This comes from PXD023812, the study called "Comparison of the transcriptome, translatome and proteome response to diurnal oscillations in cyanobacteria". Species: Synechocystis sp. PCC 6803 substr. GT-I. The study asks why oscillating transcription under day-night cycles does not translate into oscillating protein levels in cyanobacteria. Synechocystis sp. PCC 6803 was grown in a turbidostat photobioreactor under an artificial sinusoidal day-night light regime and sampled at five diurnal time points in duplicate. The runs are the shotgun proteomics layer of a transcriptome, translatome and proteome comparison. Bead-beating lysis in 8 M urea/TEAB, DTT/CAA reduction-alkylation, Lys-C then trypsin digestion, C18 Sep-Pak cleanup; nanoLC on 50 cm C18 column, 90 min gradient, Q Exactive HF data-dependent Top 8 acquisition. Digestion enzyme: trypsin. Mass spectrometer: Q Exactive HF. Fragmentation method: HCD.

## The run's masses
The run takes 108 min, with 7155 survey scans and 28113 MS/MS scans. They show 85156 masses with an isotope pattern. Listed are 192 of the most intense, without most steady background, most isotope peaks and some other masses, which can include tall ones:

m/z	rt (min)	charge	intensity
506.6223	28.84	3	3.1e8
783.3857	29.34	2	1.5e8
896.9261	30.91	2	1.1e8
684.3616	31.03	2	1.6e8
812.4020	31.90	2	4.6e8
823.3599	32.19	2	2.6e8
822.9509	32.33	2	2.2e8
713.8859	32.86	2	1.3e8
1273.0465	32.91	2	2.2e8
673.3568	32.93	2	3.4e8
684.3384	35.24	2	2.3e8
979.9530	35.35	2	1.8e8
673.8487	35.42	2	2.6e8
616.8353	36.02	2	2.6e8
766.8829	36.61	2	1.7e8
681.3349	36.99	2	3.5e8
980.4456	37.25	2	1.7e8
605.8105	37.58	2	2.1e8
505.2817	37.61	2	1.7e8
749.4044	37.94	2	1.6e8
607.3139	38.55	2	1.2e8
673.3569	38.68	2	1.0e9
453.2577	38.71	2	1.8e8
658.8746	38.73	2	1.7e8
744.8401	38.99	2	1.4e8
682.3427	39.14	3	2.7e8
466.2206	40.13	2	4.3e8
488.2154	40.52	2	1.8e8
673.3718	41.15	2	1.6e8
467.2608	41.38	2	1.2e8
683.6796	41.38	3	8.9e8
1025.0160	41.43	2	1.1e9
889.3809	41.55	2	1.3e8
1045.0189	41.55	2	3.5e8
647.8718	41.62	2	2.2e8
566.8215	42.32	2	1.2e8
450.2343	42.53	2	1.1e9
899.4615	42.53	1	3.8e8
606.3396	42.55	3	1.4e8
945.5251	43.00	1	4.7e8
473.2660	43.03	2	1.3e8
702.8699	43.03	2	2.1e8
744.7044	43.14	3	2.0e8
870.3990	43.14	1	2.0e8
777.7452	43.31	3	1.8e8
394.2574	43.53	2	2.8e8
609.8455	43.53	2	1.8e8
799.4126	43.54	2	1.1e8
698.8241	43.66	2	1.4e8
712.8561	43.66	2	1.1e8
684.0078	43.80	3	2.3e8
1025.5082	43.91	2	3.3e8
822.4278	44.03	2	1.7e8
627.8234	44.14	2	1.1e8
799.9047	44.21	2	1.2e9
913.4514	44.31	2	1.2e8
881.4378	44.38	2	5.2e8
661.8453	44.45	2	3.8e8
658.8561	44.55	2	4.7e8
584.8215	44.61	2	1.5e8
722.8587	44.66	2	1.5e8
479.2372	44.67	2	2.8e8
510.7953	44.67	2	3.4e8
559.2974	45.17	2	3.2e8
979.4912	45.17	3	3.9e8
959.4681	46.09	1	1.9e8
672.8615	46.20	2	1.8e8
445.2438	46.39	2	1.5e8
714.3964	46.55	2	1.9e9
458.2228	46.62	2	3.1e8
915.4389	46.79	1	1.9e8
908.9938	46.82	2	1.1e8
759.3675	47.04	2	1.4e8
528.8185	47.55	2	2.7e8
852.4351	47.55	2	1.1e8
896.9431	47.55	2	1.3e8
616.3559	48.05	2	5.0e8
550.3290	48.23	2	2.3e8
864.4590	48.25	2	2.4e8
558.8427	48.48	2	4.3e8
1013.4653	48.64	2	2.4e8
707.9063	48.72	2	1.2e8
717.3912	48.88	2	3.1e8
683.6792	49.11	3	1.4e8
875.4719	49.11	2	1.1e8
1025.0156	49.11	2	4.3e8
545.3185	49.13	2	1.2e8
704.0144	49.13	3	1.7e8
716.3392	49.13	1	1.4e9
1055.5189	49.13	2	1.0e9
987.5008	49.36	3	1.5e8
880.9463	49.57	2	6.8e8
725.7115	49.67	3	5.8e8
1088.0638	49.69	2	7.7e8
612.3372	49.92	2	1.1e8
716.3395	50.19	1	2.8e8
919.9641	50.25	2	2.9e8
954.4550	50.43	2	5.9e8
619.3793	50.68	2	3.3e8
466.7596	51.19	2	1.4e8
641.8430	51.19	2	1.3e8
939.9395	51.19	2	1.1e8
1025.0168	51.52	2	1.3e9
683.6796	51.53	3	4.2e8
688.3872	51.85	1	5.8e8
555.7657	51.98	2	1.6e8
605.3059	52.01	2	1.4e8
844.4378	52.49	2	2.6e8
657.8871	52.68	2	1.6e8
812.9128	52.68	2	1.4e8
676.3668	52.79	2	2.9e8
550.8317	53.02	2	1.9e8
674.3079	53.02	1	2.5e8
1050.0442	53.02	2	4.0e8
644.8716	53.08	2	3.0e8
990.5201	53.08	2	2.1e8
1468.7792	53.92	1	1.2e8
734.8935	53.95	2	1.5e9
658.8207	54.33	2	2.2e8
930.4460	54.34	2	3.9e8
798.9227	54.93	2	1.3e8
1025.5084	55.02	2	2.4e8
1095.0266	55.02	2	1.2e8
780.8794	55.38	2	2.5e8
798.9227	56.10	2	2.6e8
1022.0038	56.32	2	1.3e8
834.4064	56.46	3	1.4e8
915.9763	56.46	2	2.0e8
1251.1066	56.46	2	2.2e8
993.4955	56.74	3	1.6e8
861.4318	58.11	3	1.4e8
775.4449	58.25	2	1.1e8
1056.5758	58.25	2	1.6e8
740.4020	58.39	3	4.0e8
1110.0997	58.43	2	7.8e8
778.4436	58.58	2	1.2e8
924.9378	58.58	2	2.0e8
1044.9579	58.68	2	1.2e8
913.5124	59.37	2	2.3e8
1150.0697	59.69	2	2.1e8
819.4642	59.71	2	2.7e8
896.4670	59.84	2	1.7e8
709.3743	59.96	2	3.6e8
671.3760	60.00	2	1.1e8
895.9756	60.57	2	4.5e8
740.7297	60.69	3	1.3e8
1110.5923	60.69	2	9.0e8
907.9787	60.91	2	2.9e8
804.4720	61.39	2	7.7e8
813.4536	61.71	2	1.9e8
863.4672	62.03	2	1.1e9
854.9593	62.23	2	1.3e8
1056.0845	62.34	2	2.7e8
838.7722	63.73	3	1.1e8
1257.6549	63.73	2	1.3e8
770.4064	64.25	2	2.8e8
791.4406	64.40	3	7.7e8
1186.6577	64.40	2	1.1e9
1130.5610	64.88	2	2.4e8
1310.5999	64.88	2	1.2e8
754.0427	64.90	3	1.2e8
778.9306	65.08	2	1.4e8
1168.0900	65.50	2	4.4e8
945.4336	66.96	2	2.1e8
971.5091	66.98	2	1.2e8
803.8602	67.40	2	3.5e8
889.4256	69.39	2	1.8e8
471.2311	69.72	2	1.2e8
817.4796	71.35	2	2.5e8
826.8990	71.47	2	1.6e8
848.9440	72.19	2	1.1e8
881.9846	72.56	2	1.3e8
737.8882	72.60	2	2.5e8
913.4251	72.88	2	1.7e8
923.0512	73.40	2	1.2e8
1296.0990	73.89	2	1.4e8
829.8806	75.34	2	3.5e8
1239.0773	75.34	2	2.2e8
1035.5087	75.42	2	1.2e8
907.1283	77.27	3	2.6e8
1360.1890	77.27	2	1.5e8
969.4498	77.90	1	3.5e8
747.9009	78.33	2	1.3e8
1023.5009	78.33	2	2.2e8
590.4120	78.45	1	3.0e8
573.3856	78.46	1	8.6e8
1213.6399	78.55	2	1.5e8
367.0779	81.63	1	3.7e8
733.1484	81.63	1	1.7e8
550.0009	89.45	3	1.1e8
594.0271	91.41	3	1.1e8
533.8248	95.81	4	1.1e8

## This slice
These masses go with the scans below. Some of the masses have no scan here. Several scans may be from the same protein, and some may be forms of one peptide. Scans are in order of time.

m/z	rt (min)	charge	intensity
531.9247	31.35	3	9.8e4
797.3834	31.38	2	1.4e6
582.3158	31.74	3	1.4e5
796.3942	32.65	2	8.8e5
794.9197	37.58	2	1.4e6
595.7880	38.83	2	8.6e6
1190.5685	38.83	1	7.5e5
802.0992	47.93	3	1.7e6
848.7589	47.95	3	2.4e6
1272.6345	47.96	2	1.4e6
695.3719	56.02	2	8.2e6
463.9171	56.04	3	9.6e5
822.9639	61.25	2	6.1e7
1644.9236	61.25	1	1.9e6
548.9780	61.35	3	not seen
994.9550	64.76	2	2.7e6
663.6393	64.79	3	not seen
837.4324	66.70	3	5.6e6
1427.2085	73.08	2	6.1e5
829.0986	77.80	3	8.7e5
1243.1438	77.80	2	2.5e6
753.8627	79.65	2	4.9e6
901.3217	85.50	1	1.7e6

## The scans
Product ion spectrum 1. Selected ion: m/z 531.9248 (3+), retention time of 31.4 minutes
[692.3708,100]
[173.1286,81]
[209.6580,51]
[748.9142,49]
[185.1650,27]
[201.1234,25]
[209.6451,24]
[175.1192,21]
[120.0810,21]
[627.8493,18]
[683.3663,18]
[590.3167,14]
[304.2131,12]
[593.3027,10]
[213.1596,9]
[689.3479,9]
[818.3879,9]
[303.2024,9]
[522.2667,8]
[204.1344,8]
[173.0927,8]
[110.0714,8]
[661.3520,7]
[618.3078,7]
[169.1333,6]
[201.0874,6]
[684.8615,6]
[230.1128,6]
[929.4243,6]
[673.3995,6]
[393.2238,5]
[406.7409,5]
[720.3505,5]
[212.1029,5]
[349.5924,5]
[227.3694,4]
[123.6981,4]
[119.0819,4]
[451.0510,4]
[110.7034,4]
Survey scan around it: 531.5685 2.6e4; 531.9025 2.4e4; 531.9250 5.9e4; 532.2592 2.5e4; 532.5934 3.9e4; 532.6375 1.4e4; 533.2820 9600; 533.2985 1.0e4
Peaks accounted for: 173.1286 (a2); 201.1234 (b2); 689.3479 (y7); 818.3879 (y8); 303.2024 (y3); 204.1344 (y2); 618.3078 (y6); 929.4243 (y9-17)
Shortlist: {"SLSSTATQEAS[Formyl]AEVGK": 0.30}
Protein: Large ribosomal subunit protein uL18 (rplR, P73305), if the peptide is right

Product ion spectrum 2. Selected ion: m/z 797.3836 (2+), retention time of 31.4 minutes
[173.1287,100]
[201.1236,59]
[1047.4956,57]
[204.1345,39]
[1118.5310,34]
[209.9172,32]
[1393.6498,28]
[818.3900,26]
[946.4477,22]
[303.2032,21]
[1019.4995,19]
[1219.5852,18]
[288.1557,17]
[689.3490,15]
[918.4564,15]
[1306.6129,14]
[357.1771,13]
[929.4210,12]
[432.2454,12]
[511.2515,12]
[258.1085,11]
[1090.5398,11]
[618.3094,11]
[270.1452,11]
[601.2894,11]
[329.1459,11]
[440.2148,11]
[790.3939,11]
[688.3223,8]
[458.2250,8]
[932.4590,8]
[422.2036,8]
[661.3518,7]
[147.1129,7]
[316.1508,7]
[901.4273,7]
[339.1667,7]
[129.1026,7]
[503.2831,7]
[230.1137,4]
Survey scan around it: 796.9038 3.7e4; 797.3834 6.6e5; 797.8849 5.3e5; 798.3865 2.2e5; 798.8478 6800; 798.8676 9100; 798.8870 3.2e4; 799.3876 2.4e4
Peaks accounted for: 173.1287 (a2); 201.1236 (b2); 1047.4956 (y10); 204.1345 (y2); 1118.5310 (y11); 1393.6498 (y14); 818.3900 (y8); 946.4477 (y9); 303.2032 (y3); 1219.5852 (y12); 288.1557 (b3); 689.3490 (y7); 1306.6129 (y13); 357.1771 (b4-18); 929.4210 (y9-17); 432.2454 (y4); 258.1085 (int. QE); 618.3094 (y6); 270.1452 (b3-18); 601.2894 (y6-17); 329.1459 (int. QEA); 688.3223 (y14-18^2); 458.2250 (b5-18); 147.1129 (y1); 129.1026 (y1-18); 503.2831 (y5); 230.1137 (int. TQ)
Shortlist: {"SLSSTATQEAS[Formyl]AEVGK": 0.90}
Protein: Large ribosomal subunit protein uL18 (rplR, P73305)

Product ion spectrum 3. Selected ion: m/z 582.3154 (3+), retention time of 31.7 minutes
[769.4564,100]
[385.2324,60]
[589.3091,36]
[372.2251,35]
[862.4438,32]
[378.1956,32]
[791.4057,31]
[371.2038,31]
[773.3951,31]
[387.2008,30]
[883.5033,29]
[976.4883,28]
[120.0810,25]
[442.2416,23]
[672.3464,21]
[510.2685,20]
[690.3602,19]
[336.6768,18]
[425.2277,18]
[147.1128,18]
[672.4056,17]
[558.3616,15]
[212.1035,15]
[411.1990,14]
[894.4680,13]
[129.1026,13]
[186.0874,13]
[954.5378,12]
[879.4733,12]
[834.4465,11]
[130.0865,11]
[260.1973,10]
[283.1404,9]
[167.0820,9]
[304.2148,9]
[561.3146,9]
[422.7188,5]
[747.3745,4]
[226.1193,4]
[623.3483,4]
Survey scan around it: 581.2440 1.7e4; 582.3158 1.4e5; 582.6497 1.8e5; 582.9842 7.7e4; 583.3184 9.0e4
Peaks accounted for: 769.4564 (y7); 385.2324 (y7^2); 589.3091 (b5); 862.4438 (b8); 791.4057 (b7); 371.2038 (b3); 773.3951 (b7-18); 387.2008 (b7-18^2); 883.5033 (y8); 976.4883 (b9); 120.0810 (b2-17^2); 442.2416 (b4); 672.3464 (b6-18); 510.2685 (int. PNAQV); 690.3602 (b6); 336.6768 (b6-18^2); 147.1128 (y1); 672.4056 (y6); 558.3616 (y5); 212.1035 (int. NP); 411.1990 (int. PNAQ); 129.1026 (y1-18); 186.0874 (int. AN); 954.5378 (y9); 834.4465 (a8); 130.0865 (y1-17); 260.1973 (y2); 283.1404 (int. ANP); 561.3146 (a5); 422.7188 (b8-18^2); 623.3483 (int. PNAQVI)
Shortlist: {"RVN[Deamidated]AFTTANPNAQVIK": 0.90}
Protein: LL-diaminopimelate aminotransferase (dapL, Q55828)

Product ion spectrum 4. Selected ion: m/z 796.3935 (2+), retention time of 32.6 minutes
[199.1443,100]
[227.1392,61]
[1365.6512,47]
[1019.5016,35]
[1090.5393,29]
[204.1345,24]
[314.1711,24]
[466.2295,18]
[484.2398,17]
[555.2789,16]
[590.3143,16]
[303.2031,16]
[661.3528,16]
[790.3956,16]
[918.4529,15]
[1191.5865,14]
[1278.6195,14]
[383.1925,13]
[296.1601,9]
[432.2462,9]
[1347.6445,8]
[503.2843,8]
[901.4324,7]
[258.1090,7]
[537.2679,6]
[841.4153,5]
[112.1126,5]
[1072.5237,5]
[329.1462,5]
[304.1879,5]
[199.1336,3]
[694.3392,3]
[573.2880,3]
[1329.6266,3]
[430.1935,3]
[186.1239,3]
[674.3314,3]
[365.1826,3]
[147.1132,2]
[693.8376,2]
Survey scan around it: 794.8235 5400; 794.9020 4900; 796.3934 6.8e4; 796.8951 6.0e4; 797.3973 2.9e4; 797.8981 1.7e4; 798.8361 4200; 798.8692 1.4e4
Peaks accounted for: 199.1443 (a2); 227.1392 (b2); 1365.6512 (y14); 1019.5016 (y10); 1090.5393 (y11); 204.1345 (y2); 314.1711 (b3); 484.2398 (b5-18); 555.2789 (b6-18); 590.3143 (y6); 303.2031 (y3); 661.3528 (y7); 790.3956 (y8); 918.4529 (y9); 1191.5865 (y12); 1278.6195 (y13); 383.1925 (b4-18); 296.1601 (b3-18); 432.2462 (y4); 1347.6445 (y14-18); 503.2843 (y5); 901.4324 (y9-17); 258.1090 (int. QE); 1072.5237 (y11-18); 329.1462 (int. QEA); 573.2880 (b6); 430.1935 (int. ATQE); 186.1239 (y2-18); 674.3314 (b7); 147.1132 (y1)
Shortlist: {"[Delta:H(2)C(2)]-SLSSTATQEASAEVGK": 0.40}
Protein: Large ribosomal subunit protein uL18 (rplR, P73305), if the peptide is right

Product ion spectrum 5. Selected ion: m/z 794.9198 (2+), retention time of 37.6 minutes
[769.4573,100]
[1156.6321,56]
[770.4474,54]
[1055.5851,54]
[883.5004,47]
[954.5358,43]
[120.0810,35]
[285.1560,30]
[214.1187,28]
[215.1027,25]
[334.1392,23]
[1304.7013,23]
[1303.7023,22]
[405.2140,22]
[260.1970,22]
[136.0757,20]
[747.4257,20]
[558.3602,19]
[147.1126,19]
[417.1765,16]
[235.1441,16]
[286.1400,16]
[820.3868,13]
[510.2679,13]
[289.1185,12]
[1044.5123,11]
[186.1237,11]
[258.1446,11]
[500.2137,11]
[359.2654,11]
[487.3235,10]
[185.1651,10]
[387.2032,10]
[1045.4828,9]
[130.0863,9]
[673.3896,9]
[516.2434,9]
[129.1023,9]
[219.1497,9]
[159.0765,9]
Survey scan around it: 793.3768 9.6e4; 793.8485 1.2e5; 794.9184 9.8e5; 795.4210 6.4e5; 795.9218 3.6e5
Relative to scan 3, this peptide measures about 156.10 Da lighter. Shared peaks include that scan's y1, y2, y5, y7, y8 and y9. Moved by the same mass: scan 3's b3 to 215.1027 (b2 here), b4 to 286.1400 (b3 here), b9 to 820.3868 (b8 here).
Peaks accounted for: 769.4573 (y7); 1156.6321 (y11); 1055.5851 (y10); 883.5004 (y8); 954.5358 (y9); 120.0810 (imm(F)); 215.1027 (b2); 334.1392 (int. N[Deamidated]AF); 1304.7013 (y12 isotope); 1303.7023 (y12); 260.1970 (y2); 558.3602 (y5); 147.1126 (y1); 286.1400 (b3); 820.3868 (b8); 510.2679 (int. PNAQV); 258.1446 (a3); 359.2654 (y3); 487.3235 (y4); 130.0863 (y1-17); 516.2434 (b5-18); 129.1023 (y1-18)
Shortlist: {"VN[Deamidated]AFTTANPNAQVIK": 0.95}
Protein: LL-diaminopimelate aminotransferase (dapL, Q55828)

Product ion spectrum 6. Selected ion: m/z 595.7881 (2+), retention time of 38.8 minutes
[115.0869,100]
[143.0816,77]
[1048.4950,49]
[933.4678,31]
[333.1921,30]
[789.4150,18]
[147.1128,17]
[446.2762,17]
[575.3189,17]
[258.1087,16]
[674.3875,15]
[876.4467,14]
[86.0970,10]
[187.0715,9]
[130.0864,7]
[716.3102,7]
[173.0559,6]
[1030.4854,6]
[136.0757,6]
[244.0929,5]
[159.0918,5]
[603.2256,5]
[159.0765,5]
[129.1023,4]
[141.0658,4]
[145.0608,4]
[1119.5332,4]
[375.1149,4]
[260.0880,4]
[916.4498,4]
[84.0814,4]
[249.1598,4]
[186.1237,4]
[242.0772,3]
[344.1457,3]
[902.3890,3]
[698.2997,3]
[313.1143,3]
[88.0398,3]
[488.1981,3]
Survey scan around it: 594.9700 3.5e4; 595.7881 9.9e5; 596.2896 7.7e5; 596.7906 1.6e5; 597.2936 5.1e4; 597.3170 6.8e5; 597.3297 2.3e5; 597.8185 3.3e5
Peaks accounted for: 115.0869 (a2); 143.0816 (b2); 1048.4950 (y9); 933.4678 (y8); 333.1921 (y2); 789.4150 (y6); 147.1128 (y1); 446.2762 (y3); 575.3189 (y4); 258.1087 (b3); 674.3875 (y5); 876.4467 (y7); 86.0970 (imm(L/I)); 187.0715 (int. AD); 130.0864 (y1-17); 173.0559 (int. DG); 1030.4854 (y9-18); 244.0929 (int. ADG); 159.0918 (imm(W)); 159.0765 (int. AD-28); 129.1023 (y1-18); 145.0608 (int. GS); 1119.5332 (y10); 375.1149 (int. DGSD); 260.0880 (int. DGS); 916.4498 (y8-17); 84.0814 (imm(K-17)); 242.0772 (int. DGS-18); 344.1457 (int. DVE); 88.0398 (imm(D))
Shortlist: {"AADGSDVELWK": 0.99}
Protein: LL-diaminopimelate aminotransferase (dapL, Q55828)

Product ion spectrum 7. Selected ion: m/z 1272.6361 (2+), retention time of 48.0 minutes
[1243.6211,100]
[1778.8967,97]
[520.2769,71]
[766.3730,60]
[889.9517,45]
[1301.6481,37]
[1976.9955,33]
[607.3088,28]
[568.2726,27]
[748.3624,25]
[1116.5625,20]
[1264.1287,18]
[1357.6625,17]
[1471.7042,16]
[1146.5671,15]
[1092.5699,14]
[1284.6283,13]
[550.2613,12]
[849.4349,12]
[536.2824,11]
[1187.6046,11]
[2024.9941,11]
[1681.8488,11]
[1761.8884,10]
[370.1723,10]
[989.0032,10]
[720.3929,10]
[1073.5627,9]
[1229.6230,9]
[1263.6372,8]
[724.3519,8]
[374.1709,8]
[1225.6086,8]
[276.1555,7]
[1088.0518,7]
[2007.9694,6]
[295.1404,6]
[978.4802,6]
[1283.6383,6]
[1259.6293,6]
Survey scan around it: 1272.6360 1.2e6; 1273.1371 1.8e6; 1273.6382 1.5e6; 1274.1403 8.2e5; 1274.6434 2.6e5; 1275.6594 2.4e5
Peaks accounted for: 1243.6211 (y11); 1778.8967 (y16); 520.2769 (y4); 766.3730 (b8); 889.9517 (y16^2); 1301.6481 (b13); 1976.9955 (y18); 607.3088 (y5); 568.2726 (b6); 748.3624 (b8-18); 1116.5625 (y21^2); 1264.1287 (parent-17^2); 1357.6625 (y12); 1471.7042 (y13); 1146.5671 (y10); 1284.6283 (b13-17); 550.2613 (b6-18); 849.4349 (y7); 536.2824 (int. PPINN); 1187.6046 (b12); 2024.9941 (b20); 1681.8488 (y15); 370.1723 (b4); 989.0032 (y18^2); 720.3929 (y6); 1073.5627 (b11); 1263.6372 (parent-18^2); 374.1709 (int. PFE); 1225.6086 (y11-18); 276.1555 (y2); 1088.0518 (y20^2); 2007.9694 (b20-17); 295.1404 (b3-18); 978.4802 (y8); 1283.6383 (b13-18)
Shortlist: {"SPQGPTPTPPINNPPAEELSPFEK": 0.98}
Protein: Sll1384 protein (sll1384, P74157)

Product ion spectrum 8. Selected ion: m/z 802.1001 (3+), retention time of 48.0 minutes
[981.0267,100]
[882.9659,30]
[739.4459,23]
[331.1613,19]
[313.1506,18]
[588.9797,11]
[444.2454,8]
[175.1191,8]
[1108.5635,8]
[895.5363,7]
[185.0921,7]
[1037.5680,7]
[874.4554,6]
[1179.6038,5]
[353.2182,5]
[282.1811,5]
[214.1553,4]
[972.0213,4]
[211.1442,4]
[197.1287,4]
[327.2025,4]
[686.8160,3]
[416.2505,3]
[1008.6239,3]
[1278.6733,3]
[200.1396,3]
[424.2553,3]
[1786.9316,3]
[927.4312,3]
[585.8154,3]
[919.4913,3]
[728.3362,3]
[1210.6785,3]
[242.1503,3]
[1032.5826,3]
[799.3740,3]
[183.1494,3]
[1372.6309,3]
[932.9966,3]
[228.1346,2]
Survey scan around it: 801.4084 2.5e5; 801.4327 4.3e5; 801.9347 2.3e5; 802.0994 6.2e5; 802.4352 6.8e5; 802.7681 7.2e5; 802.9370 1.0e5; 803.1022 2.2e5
Peaks accounted for: 981.0267 (y18^2); 882.9659 (y16^2); 331.1613 (b3); 313.1506 (b3-18); 444.2454 (b4); 175.1191 (y1); 185.0921 (b2-18); 1037.5680 (y19^2); 874.4554 (y16-17^2); 282.1811 (int. ALP); 214.1553 (int. QI-28); 972.0213 (y18-18^2); 211.1442 (int. IP); 197.1287 (int. PV); 416.2505 (a4); 585.8154 (y10^2); 242.1503 (int. QI); 183.1494 (int. IP-28)
Shortlist: {"TTQIPVPPVVSDQALPDRISDR": 0.60}
Protein: GMP synthase [glutamine-hydrolyzing] (guaA, P49057), if the peptide is right

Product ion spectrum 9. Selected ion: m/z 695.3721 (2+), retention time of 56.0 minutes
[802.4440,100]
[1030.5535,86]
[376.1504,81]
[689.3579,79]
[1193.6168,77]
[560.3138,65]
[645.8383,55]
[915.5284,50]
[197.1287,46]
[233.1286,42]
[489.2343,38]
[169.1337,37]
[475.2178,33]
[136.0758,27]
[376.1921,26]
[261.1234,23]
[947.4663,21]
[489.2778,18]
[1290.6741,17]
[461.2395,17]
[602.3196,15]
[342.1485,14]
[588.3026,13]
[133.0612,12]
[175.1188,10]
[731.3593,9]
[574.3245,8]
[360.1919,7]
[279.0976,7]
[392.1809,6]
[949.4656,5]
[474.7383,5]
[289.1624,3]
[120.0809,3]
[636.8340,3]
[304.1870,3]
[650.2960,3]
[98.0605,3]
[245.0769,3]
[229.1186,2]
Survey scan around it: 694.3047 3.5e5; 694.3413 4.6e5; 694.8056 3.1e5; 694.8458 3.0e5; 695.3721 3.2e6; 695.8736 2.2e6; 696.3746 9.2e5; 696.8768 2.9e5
Peaks accounted for: 802.4440 (y7); 1030.5535 (y9); 376.1504 (int. PYD); 689.3579 (y6); 1193.6168 (y10); 560.3138 (y5); 645.8383 (y11^2); 915.5284 (y8); 197.1287 (b2); 233.1286 (int. PY-28); 489.2343 (int. PYDI); 169.1337 (a2); 475.2178 (b4); 136.0758 (imm(Y)); 376.1921 (y3); 261.1234 (int. PY); 489.2778 (y4); 1290.6741 (y11); 602.3196 (int. PYDIL); 588.3026 (b5); 175.1188 (y1); 731.3593 (int. PYDILE); 360.1919 (b3); 279.0976 (int. YD); 392.1809 (int. YDI); 289.1624 (y2); 636.8340 (y11-18^2); 229.1186 (int. DI)
Shortlist: {"VPYDILEAISNR": 0.99}
Protein: GMP synthase [glutamine-hydrolyzing] (guaA, P49057)

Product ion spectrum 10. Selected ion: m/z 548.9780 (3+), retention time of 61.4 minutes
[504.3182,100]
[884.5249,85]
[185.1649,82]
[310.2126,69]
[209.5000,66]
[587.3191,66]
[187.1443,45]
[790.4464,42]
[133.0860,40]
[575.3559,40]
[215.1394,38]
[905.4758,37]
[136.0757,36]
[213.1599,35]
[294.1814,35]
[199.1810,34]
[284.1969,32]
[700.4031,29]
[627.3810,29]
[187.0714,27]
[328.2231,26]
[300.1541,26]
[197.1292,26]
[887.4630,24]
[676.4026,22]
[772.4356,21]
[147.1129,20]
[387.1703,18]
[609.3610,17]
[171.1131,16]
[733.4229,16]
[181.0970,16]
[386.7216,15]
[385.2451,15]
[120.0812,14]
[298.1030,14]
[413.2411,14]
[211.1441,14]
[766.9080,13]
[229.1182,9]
Peaks accounted for: 504.3182 (y4); 310.2126 (b3-18); 187.1443 (a2); 790.4464 (y8); 575.3559 (y5); 215.1394 (b2); 905.4758 (y9); 294.1814 (y2); 284.1969 (int. LIG); 187.0714 (int. GE); 328.2231 (b3); 300.1541 (int. IGE); 197.1292 (b2-18); 887.4630 (y9-18); 676.4026 (y6); 772.4356 (y8-18); 147.1129 (y1); 609.3610 (b6-18); 171.1131 (int. IG); 733.4229 (y7); 386.7216 (y8-18^2); 385.2451 (int. TLIG); 120.0812 (imm(F)); 413.2411 (int. LIGE); 211.1441 (int. PL); 229.1182 (int. LD)
Shortlist: {"LTLIGELDGGTAPLFK": 0.99}
Protein: Anti-sigma factor antagonist (slr1859, P73609)

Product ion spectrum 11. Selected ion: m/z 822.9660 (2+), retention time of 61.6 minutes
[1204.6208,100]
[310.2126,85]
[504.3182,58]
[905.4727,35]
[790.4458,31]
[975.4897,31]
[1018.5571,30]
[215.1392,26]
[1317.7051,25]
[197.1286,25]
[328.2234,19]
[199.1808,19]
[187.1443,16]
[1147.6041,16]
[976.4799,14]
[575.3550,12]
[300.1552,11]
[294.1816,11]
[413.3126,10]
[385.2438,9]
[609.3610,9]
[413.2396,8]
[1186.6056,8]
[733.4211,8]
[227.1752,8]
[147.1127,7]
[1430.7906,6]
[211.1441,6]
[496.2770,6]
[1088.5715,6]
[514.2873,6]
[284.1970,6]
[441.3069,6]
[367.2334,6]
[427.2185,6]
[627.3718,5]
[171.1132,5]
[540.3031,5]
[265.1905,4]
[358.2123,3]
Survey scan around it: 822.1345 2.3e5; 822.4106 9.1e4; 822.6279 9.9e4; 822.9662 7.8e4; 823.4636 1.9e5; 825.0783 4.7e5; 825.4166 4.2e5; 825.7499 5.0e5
Same neutral mass as scan 10, in a different charge state and at about the same time. The peaks in common include scan 10's b3, y1, y2, y4, y5, y7, y8 and y9.
Peaks accounted for: 1204.6208 (y12); 310.2126 (b3-18); 504.3182 (y4); 905.4727 (y9); 790.4458 (y8); 1018.5571 (y10); 215.1392 (b2); 1317.7051 (y13); 197.1286 (b2-18); 328.2234 (b3); 199.1808 (int. LI-28); 187.1443 (a2); 1147.6041 (y11); 575.3550 (y5); 300.1552 (int. IGE); 294.1816 (y2); 413.3126 (a4); 385.2438 (int. TLIG); 609.3610 (b6-18); 413.2396 (int. LIGE); 1186.6056 (y12-18); 733.4211 (y7); 227.1752 (int. LI); 147.1127 (y1); 1430.7906 (y14); 211.1441 (int. PL); 284.1970 (int. LIG); 441.3069 (b4); 627.3718 (b6); 171.1132 (int. IG); 358.2123 (int. PLF)
Shortlist: {"LTLIGELDGGTAPLFK": 0.99}
Protein: Anti-sigma factor antagonist (slr1859, P73609)

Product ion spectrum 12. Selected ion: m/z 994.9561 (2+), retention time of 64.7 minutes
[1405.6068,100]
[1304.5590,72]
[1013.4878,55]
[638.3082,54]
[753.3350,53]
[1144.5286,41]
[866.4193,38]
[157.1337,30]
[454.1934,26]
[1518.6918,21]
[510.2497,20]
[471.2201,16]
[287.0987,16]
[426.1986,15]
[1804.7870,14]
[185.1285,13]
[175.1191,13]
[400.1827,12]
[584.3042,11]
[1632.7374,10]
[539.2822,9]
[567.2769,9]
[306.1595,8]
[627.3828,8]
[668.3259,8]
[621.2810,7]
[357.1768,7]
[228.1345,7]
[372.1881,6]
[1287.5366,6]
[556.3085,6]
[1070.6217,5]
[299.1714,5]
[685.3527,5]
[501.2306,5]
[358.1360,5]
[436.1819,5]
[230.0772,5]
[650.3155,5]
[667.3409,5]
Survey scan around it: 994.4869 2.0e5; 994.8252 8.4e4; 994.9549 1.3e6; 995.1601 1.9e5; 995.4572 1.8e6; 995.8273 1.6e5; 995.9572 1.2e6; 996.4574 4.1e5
Peaks accounted for: 1405.6068 (y11); 1304.5590 (y10); 1013.4878 (y8); 638.3082 (y5); 753.3350 (y6); 1144.5286 (y9); 866.4193 (y7); 157.1337 (a2); 454.1934 (b5-17); 1518.6918 (y12); 510.2497 (y4); 471.2201 (b5); 287.0987 (int. GDN); 1804.7870 (y15); 185.1285 (b2); 175.1191 (y1); 400.1827 (int. IGDN); 584.3042 (b6); 1632.7374 (y13); 567.2769 (b6-17); 306.1595 (y2); 668.3259 (b7-17); 621.2810 (y5-17); 357.1768 (b4); 228.1345 (int. NL); 1287.5366 (y10-17); 556.3085 (a6); 685.3527 (b7); 230.0772 (int. DN); 667.3409 (b7-18)
Shortlist: {"AIGDNLTC[Carbamidomethyl]MFIDQGFMR": 0.99}
Protein: GMP synthase [glutamine-hydrolyzing] (guaA, P49057)

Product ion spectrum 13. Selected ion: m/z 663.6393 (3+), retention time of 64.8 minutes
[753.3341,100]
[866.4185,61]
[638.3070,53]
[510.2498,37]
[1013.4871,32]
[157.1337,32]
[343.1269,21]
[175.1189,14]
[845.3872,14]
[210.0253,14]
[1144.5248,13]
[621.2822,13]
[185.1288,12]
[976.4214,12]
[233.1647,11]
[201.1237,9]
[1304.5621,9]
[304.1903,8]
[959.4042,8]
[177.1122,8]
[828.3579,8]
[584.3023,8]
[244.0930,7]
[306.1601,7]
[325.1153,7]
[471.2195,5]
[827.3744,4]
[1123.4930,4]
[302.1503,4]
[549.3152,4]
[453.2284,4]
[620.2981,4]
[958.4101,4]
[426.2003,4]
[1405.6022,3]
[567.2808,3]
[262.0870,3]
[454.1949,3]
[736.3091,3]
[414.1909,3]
Same neutral mass as scan 12, at another charge and at about the same time. Recurring here: that scan's y4, y5, y6, y7, y8, y9, y10 and y11.
Peaks accounted for: 753.3341 (y6); 866.4185 (y7); 638.3070 (y5); 510.2498 (y4); 1013.4871 (y8); 157.1337 (a2); 175.1189 (y1); 845.3872 (b8); 1144.5248 (y9); 621.2822 (y5-17); 185.1288 (b2); 976.4214 (b9); 1304.5621 (y10); 959.4042 (b9-17); 828.3579 (b8-17); 584.3023 (b6); 244.0930 (int. DQ); 306.1601 (y2); 471.2195 (b5); 827.3744 (b8-18); 1123.4930 (b10); 453.2284 (y3); 958.4101 (b9-18); 1405.6022 (y11); 567.2808 (b6-17); 262.0870 (int. TC[Carbamidomethyl]); 454.1949 (b5-17); 736.3091 (y6-17)
Shortlist: {"AIGDNLTC[Carbamidomethyl]MFIDQGFMR": 0.99}
Protein: GMP synthase [glutamine-hydrolyzing] (guaA, P49057)

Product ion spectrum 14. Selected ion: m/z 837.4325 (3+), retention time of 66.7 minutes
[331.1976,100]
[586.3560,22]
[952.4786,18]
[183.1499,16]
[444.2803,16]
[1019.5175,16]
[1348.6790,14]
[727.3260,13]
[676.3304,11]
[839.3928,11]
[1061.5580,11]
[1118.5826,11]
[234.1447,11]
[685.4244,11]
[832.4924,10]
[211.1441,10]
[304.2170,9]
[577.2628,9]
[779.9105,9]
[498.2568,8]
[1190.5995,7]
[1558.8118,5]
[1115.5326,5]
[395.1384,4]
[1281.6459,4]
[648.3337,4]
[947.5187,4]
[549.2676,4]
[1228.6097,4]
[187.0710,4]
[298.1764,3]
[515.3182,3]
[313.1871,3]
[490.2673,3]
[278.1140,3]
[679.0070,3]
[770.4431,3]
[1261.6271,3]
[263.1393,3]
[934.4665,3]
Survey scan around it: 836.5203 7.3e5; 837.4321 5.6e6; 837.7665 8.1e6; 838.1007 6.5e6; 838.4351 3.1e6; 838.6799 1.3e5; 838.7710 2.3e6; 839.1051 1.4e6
Peaks accounted for: 331.1976 (y3); 586.3560 (y6); 952.4786 (b9); 183.1499 (int. LP-28); 444.2803 (y4); 1348.6790 (y13); 676.3304 (b7); 839.3928 (b8); 1061.5580 (y10); 234.1447 (y2); 685.4244 (y7); 832.4924 (y8); 211.1441 (int. LP); 577.2628 (b6); 779.9105 (y15^2); 498.2568 (int. PISAE); 1190.5995 (y11); 1558.8118 (y15); 648.3337 (a7); 947.5187 (y9); 549.2676 (a6); 187.0710 (b2); 298.1764 (int. PIS); 515.3182 (y5); 313.1871 (y3-18); 278.1140 (int. YGG); 263.1393 (int. VY); 934.4665 (b9-18)
Shortlist: {"GEYGGLVYLPISAENDFVAAIPSK": 0.99}
Protein: LL-diaminopimelate aminotransferase (dapL, Q55828)
Apparently also in the isolation window: SFC[Carbamidomethyl]YVSDLVEGLMR [z=2] - 395.1384 (b3); 1019.5175 (y9); 1118.5826 (y10); 1281.6459 (y11)

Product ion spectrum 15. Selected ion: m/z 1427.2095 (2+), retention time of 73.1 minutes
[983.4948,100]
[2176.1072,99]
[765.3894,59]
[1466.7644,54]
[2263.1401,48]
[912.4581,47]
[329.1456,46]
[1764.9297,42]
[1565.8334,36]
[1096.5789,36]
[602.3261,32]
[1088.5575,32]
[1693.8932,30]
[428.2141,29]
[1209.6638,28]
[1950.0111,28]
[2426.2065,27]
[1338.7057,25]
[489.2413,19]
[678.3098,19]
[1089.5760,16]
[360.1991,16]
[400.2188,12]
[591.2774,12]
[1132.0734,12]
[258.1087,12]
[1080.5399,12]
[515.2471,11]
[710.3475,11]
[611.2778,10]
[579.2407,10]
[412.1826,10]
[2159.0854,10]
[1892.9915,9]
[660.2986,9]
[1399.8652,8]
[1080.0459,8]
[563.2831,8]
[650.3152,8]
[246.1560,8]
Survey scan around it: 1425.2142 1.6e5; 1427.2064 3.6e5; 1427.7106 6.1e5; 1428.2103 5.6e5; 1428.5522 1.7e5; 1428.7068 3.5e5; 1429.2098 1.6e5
Peaks accounted for: 983.4948 (y8); 2176.1072 (y19); 765.3894 (y6); 1466.7644 (y12); 2263.1401 (y20); 912.4581 (y7); 329.1456 (b4); 1764.9297 (y15); 1565.8334 (y13); 1096.5789 (y9); 602.3261 (y5); 1088.5575 (y19^2); 1693.8932 (y14); 428.2141 (b5); 1209.6638 (y10); 1950.0111 (y17); 2426.2065 (y21); 1338.7057 (y11); 489.2413 (y4); 678.3098 (b7); 360.1991 (y3); 400.2188 (a5); 591.2774 (b6); 1132.0734 (y20^2); 258.1087 (b3); 1080.5399 (y19-17^2 isotope); 611.2778 (int. PEGQAQ); 412.1826 (int. PEGQ); 2159.0854 (y19-17); 1892.9915 (y16); 660.2986 (b7-18); 1080.0459 (y19-17^2); 563.2831 (a6); 650.3152 (a7); 246.1560 (y2)
Shortlist: {"GAEAVYSPEGQAQVQELIAFYLENAR": 0.99}
Protein: LL-diaminopimelate aminotransferase (dapL, Q55828)

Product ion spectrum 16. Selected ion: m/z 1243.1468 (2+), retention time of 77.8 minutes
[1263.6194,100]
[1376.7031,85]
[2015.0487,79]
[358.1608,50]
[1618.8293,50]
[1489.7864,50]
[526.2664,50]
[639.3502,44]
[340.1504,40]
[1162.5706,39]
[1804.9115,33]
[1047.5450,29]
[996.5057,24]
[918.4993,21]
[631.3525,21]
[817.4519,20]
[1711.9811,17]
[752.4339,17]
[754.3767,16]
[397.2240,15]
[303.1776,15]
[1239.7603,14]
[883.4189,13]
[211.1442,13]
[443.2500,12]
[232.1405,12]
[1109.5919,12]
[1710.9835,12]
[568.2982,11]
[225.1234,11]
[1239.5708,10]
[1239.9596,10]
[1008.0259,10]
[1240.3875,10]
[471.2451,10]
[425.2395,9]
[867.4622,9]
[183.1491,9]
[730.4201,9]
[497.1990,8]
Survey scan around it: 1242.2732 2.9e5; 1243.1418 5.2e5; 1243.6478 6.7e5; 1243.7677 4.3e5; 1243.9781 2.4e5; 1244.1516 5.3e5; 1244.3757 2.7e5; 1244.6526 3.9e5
Peaks accounted for: 1263.6194 (y12); 1376.7031 (y13); 2015.0487 (y18); 358.1608 (b3); 1618.8293 (y15); 1489.7864 (y14); 526.2664 (int. PLWE); 639.3502 (int. PLWEI); 340.1504 (b3-18); 1162.5706 (y11); 1804.9115 (y16); 1047.5450 (y10); 996.5057 (b8); 918.4993 (y9); 631.3525 (y6); 817.4519 (y8); 752.4339 (int. PLWEII); 397.2240 (int. PLW); 303.1776 (y3); 211.1442 (int. IP); 443.2500 (a4); 232.1405 (y2); 1109.5919 (b9); 568.2982 (b5); 225.1234 (b2-18); 1008.0259 (y18^2); 471.2451 (b4); 867.4622 (b7); 183.1491 (int. IP-28); 730.4201 (y7)
Shortlist: {"ELDIPLWEIITDETSVNTLAGR": 0.99}
Protein: ATP-dependent DNA helicase (uvrD, P73465)

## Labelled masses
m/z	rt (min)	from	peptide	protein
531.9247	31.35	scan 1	SLSSTATQEAS[Formyl]AEVGK (only a guess)	rplR, if the peptide is right
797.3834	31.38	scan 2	SLSSTATQEAS[Formyl]AEVGK	rplR
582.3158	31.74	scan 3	RVN[Deamidated]AFTTANPNAQVIK	dapL
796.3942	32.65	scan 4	[Delta:H(2)C(2)]-SLSSTATQEASAEVGK (only a guess)	rplR, if the peptide is right
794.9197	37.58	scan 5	VN[Deamidated]AFTTANPNAQVIK	dapL
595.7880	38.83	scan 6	AADGSDVELWK	dapL
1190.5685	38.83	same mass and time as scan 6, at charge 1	AADGSDVELWK	dapL
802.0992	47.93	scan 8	TTQIPVPPVVSDQALPDRISDR (uncertain)	guaA, if the peptide is right
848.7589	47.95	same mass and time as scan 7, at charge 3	SPQGPTPTPPINNPPAEELSPFEK	Sll1384 protein (P74157)
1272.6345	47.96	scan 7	SPQGPTPTPPINNPPAEELSPFEK	Sll1384 protein (P74157)
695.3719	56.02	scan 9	VPYDILEAISNR	guaA
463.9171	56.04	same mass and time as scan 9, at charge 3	VPYDILEAISNR	guaA
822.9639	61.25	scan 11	LTLIGELDGGTAPLFK	Anti-sigma factor antagonist (P73609)
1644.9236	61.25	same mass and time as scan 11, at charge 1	LTLIGELDGGTAPLFK	Anti-sigma factor antagonist (P73609)
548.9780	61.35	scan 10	LTLIGELDGGTAPLFK	Anti-sigma factor antagonist (P73609)
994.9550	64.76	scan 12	AIGDNLTC[Carbamidomethyl]MFIDQGFMR	guaA
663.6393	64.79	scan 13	AIGDNLTC[Carbamidomethyl]MFIDQGFMR	guaA
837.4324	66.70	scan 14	GEYGGLVYLPISAENDFVAAIPSK	dapL
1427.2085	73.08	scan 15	GAEAVYSPEGQAQVQELIAFYLENAR	dapL
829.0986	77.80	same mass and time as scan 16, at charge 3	ELDIPLWEIITDETSVNTLAGR	uvrD
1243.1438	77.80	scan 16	ELDIPLWEIITDETSVNTLAGR	uvrD
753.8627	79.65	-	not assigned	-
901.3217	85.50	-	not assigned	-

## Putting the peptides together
- Scans 3, 5, 6, 14 and 15: 5 peptides of LL-diaminopimelate aminotransferase (dapL, Q55828). These scans cover residues 23-38, 152-175, 271-281 and 301-326 of its 412 residues.
- Scans 9, 12 and 13: 2 peptides of GMP synthase [glutamine-hydrolyzing] (guaA, P49057). These scans cover residues 261-277 and 505-516 of its 542 residues. Scan 8 may belong here too.